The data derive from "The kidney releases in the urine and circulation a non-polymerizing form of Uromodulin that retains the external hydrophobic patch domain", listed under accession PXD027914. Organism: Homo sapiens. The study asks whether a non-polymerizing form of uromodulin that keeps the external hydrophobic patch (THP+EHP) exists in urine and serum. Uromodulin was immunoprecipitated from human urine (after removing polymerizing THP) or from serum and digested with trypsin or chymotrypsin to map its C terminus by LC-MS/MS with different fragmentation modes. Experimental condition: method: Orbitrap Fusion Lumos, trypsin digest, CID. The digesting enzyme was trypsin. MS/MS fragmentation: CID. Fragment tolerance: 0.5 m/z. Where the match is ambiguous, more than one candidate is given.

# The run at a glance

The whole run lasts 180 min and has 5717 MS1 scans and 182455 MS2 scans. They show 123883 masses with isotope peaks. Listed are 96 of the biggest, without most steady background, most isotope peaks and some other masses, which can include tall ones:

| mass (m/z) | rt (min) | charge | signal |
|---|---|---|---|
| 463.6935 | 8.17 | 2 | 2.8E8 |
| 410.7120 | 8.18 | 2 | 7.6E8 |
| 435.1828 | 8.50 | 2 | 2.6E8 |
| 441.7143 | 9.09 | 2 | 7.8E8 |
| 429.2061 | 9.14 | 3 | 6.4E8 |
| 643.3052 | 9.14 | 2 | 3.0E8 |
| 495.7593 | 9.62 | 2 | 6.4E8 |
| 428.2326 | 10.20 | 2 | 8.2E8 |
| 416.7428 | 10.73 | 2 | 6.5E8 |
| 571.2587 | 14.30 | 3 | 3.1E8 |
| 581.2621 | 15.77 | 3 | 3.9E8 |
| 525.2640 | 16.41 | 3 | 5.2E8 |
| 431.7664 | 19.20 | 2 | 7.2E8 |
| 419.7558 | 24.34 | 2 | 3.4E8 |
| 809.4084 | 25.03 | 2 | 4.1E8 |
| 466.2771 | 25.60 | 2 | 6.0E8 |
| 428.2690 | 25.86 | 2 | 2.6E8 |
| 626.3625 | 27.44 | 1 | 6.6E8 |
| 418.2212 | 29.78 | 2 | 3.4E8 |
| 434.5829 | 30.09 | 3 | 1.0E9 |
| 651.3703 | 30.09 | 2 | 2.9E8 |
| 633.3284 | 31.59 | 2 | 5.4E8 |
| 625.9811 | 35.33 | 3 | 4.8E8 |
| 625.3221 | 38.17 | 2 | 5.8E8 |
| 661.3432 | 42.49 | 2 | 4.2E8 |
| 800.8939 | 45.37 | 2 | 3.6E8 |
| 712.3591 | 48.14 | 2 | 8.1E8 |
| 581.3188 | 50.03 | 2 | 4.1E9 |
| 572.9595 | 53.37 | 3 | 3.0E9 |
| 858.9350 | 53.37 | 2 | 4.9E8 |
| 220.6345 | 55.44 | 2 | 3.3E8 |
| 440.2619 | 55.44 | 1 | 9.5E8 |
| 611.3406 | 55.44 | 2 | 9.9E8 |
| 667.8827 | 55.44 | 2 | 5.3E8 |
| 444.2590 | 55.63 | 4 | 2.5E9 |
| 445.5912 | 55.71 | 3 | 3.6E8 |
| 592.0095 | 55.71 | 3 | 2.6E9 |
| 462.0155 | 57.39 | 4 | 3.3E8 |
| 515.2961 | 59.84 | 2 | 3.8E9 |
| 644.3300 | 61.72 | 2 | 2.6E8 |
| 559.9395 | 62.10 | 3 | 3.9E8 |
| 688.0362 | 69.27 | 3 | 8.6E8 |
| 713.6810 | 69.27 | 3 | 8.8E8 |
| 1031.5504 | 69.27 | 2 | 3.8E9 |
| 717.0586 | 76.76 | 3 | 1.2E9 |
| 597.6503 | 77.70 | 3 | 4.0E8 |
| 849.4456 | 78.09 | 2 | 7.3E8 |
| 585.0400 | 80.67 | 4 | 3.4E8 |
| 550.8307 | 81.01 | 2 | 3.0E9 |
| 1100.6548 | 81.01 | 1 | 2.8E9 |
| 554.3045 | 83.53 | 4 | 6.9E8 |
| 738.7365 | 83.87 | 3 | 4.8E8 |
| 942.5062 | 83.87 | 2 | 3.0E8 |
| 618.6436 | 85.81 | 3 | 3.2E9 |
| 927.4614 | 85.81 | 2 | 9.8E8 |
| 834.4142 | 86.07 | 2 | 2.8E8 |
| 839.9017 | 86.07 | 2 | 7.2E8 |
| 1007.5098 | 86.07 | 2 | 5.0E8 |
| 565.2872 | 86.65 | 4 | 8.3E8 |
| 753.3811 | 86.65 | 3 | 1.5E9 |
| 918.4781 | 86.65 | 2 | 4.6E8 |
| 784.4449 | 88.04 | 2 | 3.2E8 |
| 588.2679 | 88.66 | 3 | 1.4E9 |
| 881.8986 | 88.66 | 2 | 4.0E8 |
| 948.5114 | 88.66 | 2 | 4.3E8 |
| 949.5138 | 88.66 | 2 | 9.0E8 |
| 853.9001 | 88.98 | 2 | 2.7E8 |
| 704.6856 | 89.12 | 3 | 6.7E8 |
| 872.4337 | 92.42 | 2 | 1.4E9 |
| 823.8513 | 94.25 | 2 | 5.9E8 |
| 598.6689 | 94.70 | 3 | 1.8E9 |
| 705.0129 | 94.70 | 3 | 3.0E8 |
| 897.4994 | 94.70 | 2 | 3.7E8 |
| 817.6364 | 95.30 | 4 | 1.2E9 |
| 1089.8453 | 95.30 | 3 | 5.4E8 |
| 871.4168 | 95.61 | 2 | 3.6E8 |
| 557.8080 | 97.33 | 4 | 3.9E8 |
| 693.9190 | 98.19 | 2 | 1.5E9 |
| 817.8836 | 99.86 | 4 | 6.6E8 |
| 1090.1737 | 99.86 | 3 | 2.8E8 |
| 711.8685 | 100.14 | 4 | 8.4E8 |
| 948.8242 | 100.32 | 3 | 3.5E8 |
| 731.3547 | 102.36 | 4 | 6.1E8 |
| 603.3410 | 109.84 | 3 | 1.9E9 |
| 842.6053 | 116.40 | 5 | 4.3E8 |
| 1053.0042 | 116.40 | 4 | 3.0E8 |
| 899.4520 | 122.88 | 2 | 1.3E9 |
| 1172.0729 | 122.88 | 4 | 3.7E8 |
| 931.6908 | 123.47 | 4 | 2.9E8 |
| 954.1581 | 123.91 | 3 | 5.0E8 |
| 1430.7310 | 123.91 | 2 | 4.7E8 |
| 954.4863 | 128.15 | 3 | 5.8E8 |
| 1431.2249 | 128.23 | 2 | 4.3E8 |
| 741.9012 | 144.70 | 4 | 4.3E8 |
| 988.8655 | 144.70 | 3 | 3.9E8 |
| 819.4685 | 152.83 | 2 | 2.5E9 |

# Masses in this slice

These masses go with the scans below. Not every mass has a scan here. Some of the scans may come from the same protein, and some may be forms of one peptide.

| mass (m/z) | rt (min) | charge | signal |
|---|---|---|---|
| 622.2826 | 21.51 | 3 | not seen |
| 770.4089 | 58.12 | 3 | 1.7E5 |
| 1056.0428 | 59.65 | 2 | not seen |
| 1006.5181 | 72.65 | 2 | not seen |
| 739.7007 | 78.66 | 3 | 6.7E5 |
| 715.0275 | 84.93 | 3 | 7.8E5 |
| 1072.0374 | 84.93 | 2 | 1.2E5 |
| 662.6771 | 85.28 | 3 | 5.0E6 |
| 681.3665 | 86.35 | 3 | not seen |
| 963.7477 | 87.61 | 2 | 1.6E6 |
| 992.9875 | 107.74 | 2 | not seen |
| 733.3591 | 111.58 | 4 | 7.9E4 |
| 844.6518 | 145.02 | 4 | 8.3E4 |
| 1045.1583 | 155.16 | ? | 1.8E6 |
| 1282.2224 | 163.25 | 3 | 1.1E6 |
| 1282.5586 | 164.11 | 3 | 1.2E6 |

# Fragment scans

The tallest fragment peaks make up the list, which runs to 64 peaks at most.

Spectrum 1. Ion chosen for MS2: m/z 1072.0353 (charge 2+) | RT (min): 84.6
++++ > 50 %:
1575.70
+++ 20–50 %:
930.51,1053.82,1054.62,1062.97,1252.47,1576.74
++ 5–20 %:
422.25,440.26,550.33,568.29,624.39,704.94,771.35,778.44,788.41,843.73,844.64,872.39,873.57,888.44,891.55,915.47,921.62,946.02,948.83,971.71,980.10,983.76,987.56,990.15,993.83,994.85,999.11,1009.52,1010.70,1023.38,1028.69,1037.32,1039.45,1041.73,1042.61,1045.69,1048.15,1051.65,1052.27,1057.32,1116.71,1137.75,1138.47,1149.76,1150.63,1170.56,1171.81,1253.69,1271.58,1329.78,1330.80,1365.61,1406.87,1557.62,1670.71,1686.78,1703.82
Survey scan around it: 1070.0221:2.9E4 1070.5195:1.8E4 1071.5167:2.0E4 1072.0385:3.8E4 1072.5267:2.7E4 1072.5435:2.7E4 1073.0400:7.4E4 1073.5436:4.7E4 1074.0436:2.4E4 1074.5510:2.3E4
Rank 1: SPVGVQPILNEHTFCVGMSK
ID confidence: 99%
Source protein: Haptoglobin-related protein (HPR, P00739)
Fragment ions:
  624.39 y_6+
  771.35 y_7+
  872.39 y_8+
  1009.52 y_9+
  1138.47 y_10+
  1252.47 y_11+
  1365.61 y_12+
  1575.70 y_14+
  788.41 y_14++
  1703.82 y_15+
  930.51 y_17++
  980.10 y_18++
  1028.69 y_19++
  440.26 b_5+
  568.29 b_6+
  778.44 b_8+
  891.55 b_9+
  1271.58 b_12+
  999.11 b_19++
  1557.62 y_14-H2O+
  1686.78 y_15-NH3+
  921.62 y_17-H2O++
  550.33 b_6-H2O+
  987.56 b_10-H2O+
  422.25 b_5-H2O+ or y_4+
  1062.97 precursor-H2O++
  1010.70 y_9+ M+1
  1576.74 y_14+ M+1

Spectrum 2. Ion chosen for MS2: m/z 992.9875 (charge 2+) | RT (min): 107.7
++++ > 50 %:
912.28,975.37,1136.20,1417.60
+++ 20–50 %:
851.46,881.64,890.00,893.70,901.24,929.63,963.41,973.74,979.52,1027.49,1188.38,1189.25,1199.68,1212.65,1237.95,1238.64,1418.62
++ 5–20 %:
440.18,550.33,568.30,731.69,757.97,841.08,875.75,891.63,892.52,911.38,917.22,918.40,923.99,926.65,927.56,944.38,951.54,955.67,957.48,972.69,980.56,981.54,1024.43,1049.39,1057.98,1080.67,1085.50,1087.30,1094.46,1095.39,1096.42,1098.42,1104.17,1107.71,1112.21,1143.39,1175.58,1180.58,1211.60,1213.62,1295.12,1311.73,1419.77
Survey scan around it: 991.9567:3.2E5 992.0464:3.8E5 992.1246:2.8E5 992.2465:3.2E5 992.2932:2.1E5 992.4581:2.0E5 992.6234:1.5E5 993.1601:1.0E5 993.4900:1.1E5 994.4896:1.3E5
Against scan 1, this peptide measures about 158.10 Da lighter. Shared peaks include that scan's b_5+, b_6+ and b_9+. Shifted by that mass: scan 1's y_11+ to 1094.46 (y_9+ here), y_14+ to 1417.60 (y_12+ here).
Rank 1: SPVGVQPILNEHTFC[+57.0215]VGM
ID confidence: 80%
Not ruled out: something unlisted, 20%
Source protein: Haptoglobin-related protein (HPR, P00739), if the peptide is right
Fragment ions:
  1094.46 y_9+
  1417.60 y_12+
  440.18 b_5+
  568.30 b_6+
  891.63 b_9+
  550.33 b_6-H2O+
  851.46 y_7+ or y_15++
  1095.39 y_9+ M+1
  1418.62 y_12+ M+1

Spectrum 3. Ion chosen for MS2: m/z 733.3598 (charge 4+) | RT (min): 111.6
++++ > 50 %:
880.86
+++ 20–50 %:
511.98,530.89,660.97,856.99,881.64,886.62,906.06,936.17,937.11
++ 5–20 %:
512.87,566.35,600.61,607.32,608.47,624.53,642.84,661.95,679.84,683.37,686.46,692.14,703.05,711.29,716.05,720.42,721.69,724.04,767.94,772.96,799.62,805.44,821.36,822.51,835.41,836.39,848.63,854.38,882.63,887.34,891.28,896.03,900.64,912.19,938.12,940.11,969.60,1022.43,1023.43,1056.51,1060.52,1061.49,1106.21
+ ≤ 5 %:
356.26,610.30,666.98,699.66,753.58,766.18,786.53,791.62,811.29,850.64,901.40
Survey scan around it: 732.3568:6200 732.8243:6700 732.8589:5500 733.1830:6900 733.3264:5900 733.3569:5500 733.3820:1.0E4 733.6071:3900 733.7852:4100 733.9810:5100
Rank 1: IC[+57.0215]DLLVANNHFAHFFAPQN[+0.9840]LTNMNK
ID confidence: 50%
Not ruled out: IC[+57.0215]DLLVANNHFAHFFAPQNLTNMN[+0.9840]K, 10%; IC[+57.0215]DLLVANNHFAHFFAPQNLTN[+0.9840]MNK, 10%; IC[+57.0215]DLLVANNHFAHFFAPQ[+0.9840]NLTNMNK, 5%; something unlisted, 25%
The doubt is over which residue is modified.
Source protein: Inter-alpha-trypsin inhibitor heavy chain H1 (ITIH1, P19827), if the peptide is right
Fragment ions (top candidate):
  607.32 y_5+
  720.42 y_6+
  835.41 y_7+
  1060.52 y_9+
  530.89 y_9++
  886.62 y_23+++
  940.11 y_24+++
  753.58 b_13++
  900.64 b_15++
  936.17 b_16++
  624.53 b_16+++
  1106.21 b_19++
  836.39 y_7+ M+1
  1061.49 y_9+ M+1

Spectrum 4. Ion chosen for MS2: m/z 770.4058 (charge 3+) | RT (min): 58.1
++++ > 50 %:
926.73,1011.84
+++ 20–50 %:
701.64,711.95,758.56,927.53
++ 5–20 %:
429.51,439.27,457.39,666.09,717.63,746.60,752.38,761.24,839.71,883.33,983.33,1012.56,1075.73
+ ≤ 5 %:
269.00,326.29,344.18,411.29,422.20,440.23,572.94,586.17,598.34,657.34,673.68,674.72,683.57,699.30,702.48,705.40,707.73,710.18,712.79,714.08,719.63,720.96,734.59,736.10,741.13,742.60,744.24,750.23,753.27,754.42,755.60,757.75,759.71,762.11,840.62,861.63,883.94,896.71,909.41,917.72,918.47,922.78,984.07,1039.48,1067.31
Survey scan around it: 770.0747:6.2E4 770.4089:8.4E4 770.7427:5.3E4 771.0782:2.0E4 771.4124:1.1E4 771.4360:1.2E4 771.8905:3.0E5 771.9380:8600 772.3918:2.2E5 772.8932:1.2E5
Rank 1: ASQGISSYLAWYQQKPGKAPK picked at isotope +1
ID confidence: 30%
Not ruled out: ASQGISSYLAWYQ[+0.9840]QKPGKAPK, 10%; ASQGISSYLAWYQQ[+0.9840]KPGKAPK, 10%; something unlisted, 50%
Source protein: Immunoglobulin kappa variable 1-9 (IGKV1-9, A0A0C4DH69) (or a close relative), if the peptide is right
Fragment ions (top candidate):
  572.94 y_10++
  666.09 y_11++
  701.64 y_12++
  839.71 y_14++
  883.33 y_15++
  926.73 y_16++
  983.33 y_17++
  1011.84 y_18++
  1075.73 y_19++
  717.63 y_19+++
  746.60 y_20+++
  344.18 b_4+
  457.39 b_5+
  439.27 b_5-H2O+

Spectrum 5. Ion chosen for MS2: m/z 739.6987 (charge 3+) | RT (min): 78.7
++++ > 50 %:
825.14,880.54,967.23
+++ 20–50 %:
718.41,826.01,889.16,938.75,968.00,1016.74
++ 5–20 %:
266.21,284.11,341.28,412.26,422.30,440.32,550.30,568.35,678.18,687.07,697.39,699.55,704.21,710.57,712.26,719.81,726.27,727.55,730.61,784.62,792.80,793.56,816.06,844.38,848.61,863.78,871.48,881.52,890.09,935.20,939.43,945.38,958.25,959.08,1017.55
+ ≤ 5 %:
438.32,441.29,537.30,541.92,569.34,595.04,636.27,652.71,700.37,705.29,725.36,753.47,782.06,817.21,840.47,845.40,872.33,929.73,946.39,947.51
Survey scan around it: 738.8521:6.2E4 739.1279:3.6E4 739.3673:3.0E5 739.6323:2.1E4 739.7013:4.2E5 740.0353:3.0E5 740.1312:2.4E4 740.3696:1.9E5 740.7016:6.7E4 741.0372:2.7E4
Rank 1: SPVGVQPILNEHTFC[+57.0215]VGM[+15.9949]SK picked at isotope +1
ID confidence: 90%
Source protein: Haptoglobin-related protein (HPR, P00739)
Fragment ions:
  438.32 y_4+
  537.30 y_5+
  697.39 y_6+
  844.38 y_7+
  945.38 y_8+
  719.81 y_12++
  825.14 y_14++
  889.16 y_15++
  938.75 y_16++
  967.23 y_17++
  1016.74 y_18++
  710.57 y_19+++
  284.11 b_3+
  341.28 b_4+
  440.32 b_5+
  568.35 b_6+
  687.07 b_13++
  840.47 b_15++
  816.06 y_14-H2O++
  266.21 b_3-H2O+
  422.30 b_5-H2O+
  550.30 b_6-H2O+ or y_14+++
  678.18 y_18+++ or b_13-H2O++
  441.29 b_5+ M+1
  569.34 b_6+ M+1
  845.40 y_7+ M+1
  946.39 y_8+ M+1

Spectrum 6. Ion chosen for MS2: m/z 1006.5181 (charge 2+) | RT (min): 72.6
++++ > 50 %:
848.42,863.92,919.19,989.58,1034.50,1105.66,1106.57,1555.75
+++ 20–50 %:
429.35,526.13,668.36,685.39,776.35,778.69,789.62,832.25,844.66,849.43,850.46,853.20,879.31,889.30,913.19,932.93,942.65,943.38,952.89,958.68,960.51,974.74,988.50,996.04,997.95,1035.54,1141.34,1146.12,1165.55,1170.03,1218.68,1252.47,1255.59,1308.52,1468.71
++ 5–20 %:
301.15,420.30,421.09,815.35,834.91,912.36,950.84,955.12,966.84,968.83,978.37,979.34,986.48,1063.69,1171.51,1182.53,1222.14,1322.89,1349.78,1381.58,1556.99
Rank 1: ASQGISSYLAWYQQKPGK
ID confidence: 99%
Source protein: Immunoglobulin kappa variable 1-9 (IGKV1-9, A0A0C4DH69) (or a close relative)
Fragment ions:
  301.15 y_3+
  429.35 y_4+
  685.39 y_6+
  848.42 y_7+
  1034.50 y_8+
  1105.66 y_9+
  1218.68 y_10+
  1381.58 y_11+
  1468.71 y_12+
  1555.75 y_13+
  778.69 y_13++
  834.91 y_14++
  863.92 y_15++
  978.37 b_10+
  668.36 y_6-NH3+
  526.13 b_6-H2O+
  776.35 b_8-H2O+
  960.51 b_10-H2O+
  997.95 precursor-H2O++
  849.43 y_7+ M+1
  1035.54 y_8+ M+1

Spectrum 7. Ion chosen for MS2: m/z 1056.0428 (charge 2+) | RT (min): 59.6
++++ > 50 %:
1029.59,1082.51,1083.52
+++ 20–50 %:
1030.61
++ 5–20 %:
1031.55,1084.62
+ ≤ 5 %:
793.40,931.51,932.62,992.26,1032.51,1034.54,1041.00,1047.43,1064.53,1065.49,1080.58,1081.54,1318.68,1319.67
Rank 1: LHTEAQIQEEGTVVELTGR picked at isotope +1
ID confidence: 50%
Not ruled out: something unlisted, 50%
Source protein: Alpha-2-macroglobulin (A2M, P01023), if the peptide is right
Fragment ions: nothing assigned

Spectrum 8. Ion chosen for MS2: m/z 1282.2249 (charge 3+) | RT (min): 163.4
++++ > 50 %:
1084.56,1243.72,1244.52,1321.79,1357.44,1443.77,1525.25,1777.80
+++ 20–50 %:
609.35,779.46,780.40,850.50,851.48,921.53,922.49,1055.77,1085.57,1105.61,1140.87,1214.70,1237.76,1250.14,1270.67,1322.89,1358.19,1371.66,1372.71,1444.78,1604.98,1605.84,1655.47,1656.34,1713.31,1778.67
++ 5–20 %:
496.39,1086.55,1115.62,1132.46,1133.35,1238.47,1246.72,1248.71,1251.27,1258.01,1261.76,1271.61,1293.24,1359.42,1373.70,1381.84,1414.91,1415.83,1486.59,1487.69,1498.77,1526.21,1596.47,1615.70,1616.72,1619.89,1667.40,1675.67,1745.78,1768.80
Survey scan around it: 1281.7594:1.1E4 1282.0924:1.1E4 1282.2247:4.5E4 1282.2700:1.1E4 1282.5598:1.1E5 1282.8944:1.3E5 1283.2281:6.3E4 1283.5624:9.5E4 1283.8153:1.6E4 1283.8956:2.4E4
Rank 1: YQEDTC[+57.0215]YGDAGSAFAVHDLEEDTWYAAGILSFDK
ID confidence: 99%
Source protein: Haptoglobin-related protein (HPR, P00739)
Fragment ions:
  496.39 y_4+
  609.35 y_5+
  779.46 y_7+
  850.50 y_8+
  921.53 y_9+
  1084.56 y_10+
  1270.67 y_11+
  1371.66 y_12+
  1615.70 y_14+
  1055.77 y_18++
  1140.87 y_20++
  1293.24 y_23++
  1321.79 y_24++
  1357.44 y_25++
  1414.91 y_26++
  1604.98 y_29++
  1655.47 y_30++
  1132.46 b_9+
  1115.62 b_20++
  1237.76 b_22++
  1675.67 b_30++
  780.40 y_7+ M+1
  851.48 y_8+ M+1
  922.49 y_9+ M+1
  1085.57 y_10+ M+1
  1271.61 y_11+ M+1
  1616.72 y_14+ M+1

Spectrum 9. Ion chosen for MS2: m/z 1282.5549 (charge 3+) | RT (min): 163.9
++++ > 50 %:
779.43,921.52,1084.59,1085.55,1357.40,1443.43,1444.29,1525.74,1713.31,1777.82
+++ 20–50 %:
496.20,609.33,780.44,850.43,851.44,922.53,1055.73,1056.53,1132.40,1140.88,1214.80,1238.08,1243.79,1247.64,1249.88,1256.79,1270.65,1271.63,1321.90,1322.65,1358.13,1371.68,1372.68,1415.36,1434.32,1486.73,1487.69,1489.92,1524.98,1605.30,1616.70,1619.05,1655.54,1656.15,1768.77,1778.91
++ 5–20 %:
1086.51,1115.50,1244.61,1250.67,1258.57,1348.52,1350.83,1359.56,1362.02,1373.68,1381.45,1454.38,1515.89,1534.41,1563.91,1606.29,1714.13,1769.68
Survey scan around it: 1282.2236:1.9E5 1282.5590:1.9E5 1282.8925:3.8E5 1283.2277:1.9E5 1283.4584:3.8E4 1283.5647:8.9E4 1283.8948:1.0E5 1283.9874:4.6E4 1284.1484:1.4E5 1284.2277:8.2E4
Rank 1: none found

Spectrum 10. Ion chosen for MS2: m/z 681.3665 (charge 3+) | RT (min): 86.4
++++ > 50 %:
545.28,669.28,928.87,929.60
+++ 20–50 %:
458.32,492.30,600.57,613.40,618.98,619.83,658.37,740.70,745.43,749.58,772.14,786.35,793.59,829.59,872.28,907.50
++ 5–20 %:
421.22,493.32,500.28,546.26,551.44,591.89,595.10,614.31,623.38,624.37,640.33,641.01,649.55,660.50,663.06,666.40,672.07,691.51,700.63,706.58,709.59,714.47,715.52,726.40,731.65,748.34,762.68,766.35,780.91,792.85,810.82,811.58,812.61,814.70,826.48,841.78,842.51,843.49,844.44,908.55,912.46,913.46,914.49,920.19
Rank 1: TGEIVLTQSPGTLSLSPGER
ID confidence: 90%
Source protein: Immunoglobulin kappa variable 3-20 (IGKV3-20, P01619)
Fragment ions:
  458.32 y_4+
  545.28 y_5+
  658.37 y_6+
  745.43 y_7+
  715.52 y_14++
  772.14 y_15++
  500.28 b_5+
  613.40 b_6+
  714.47 b_7+
  842.51 b_8+
  929.60 b_9+
  649.55 b_13++
  749.58 b_15++
  912.46 b_9-NH3+
  740.70 b_15-H2O++
  640.33 y_6-H2O+ or b_13-H2O++
  546.26 y_5+ M+1
  614.31 b_6+ M+1
  843.49 b_8+ M+1

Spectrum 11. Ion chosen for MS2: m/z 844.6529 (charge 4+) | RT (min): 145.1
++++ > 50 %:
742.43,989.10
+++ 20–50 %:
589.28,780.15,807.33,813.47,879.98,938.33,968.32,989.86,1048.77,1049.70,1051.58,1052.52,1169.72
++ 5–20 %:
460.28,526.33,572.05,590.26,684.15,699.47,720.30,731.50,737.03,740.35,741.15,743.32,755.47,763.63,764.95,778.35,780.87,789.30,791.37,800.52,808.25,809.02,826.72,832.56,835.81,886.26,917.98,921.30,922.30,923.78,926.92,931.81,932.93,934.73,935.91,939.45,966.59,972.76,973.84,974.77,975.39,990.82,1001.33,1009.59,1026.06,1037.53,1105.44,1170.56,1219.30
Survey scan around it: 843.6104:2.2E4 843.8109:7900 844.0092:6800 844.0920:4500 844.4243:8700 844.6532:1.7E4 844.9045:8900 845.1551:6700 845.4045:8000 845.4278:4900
Rank 1: GRFPLYNLGFGHNVDFNFLEVMSMENNGR picked at isotope +1
ID confidence: 65%
Not ruled out: GRFPLYNLGFGHNVDFN[+0.9840]FLEVMSMENNGR, 15%; something unlisted, 20%
Source protein: Inter-alpha-trypsin inhibitor heavy chain H1 (ITIH1, P19827), if the peptide is right
Fragment ions (top candidate):
  460.28 y_4+
  589.28 y_5+
  720.30 y_6+
  807.33 y_7+
  938.33 y_8+
  1037.53 y_9+
  917.98 b_16++
  699.47 b_18+++
  1169.72 b_20++
  1219.30 b_21++
  789.30 y_7-H2O+
  921.30 y_8-NH3+
  1048.77 b_18++ or b_27+++
  1105.44 y_19++ or b_19++
  590.26 y_5+ M+1
  808.25 y_7+ M+1
  922.30 y_8-NH3+ M+1
  939.45 y_8+ M+1

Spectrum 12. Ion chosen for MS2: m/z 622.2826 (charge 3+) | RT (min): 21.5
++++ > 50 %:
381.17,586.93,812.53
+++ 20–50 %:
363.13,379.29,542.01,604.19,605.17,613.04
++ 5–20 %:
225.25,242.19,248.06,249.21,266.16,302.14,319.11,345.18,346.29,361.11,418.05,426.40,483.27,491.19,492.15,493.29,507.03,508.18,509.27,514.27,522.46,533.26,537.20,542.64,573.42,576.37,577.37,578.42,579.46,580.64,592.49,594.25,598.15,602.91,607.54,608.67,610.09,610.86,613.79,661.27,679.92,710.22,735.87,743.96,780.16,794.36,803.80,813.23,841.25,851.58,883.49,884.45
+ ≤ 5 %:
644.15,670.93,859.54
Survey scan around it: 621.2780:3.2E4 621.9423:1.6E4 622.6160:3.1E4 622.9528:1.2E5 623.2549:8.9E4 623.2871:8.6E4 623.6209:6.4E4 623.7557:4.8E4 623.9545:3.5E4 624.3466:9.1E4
Rank 1: SPISTSQPTNQSMDDTR
ID confidence: 40%
Not ruled out: something unlisted, 60%
Source protein: CD226 antigen (CD226, Q15762), if the peptide is right
Fragment ions:
  841.25 y_15++
  573.42 b_6+

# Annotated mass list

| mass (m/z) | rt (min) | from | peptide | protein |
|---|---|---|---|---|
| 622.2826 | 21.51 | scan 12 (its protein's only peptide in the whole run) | SPISTSQPTNQSMDDTR (only a guess) | CD226, if the peptide is right (rests on one peptide) |
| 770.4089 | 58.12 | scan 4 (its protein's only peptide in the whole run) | ASQGISSYLAWYQQKPGKAPK picked at isotope +1 (only a guess) | IGKV1-9 (or a close relative), if the peptide is right (rests on one peptide) |
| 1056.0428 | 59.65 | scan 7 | LHTEAQIQEEGTVVELTGR picked at isotope +1 (only a guess) | A2M, if the peptide is right |
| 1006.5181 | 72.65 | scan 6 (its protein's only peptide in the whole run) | ASQGISSYLAWYQQKPGK | IGKV1-9 (or a close relative) (rests on one peptide) |
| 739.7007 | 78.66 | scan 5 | SPVGVQPILNEHTFC[+57.0215]VGM[+15.9949]SK picked at isotope +1 | HPR |
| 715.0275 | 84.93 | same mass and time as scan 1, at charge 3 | SPVGVQPILNEHTFCVGMSK | HPR |
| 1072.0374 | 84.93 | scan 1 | SPVGVQPILNEHTFCVGMSK | HPR |
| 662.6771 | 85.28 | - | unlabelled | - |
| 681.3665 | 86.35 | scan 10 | TGEIVLTQSPGTLSLSPGER | IGKV3-20 |
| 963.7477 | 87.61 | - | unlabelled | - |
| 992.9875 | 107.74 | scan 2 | SPVGVQPILNEHTFC[+57.0215]VGM (uncertain) | HPR, if the peptide is right |
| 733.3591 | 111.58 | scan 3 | IC[+57.0215]DLLVANNHFAHFFAPQN[+0.9840]LTNMNK (uncertain) | ITIH1, if the peptide is right |
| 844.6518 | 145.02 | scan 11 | GRFPLYNLGFGHNVDFNFLEVMSMENNGR picked at isotope +1 (uncertain) | ITIH1, if the peptide is right |
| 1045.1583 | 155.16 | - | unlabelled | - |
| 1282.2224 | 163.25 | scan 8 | YQEDTC[+57.0215]YGDAGSAFAVHDLEEDTWYAAGILSFDK | HPR |
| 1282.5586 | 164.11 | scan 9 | unlabelled | - |

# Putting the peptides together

- Scans 1, 5 and 8: 2 peptides of Haptoglobin-related protein (HPR, P00739). These scans cover residues 268-321 of its 348 residues. Scan 2 may belong here too.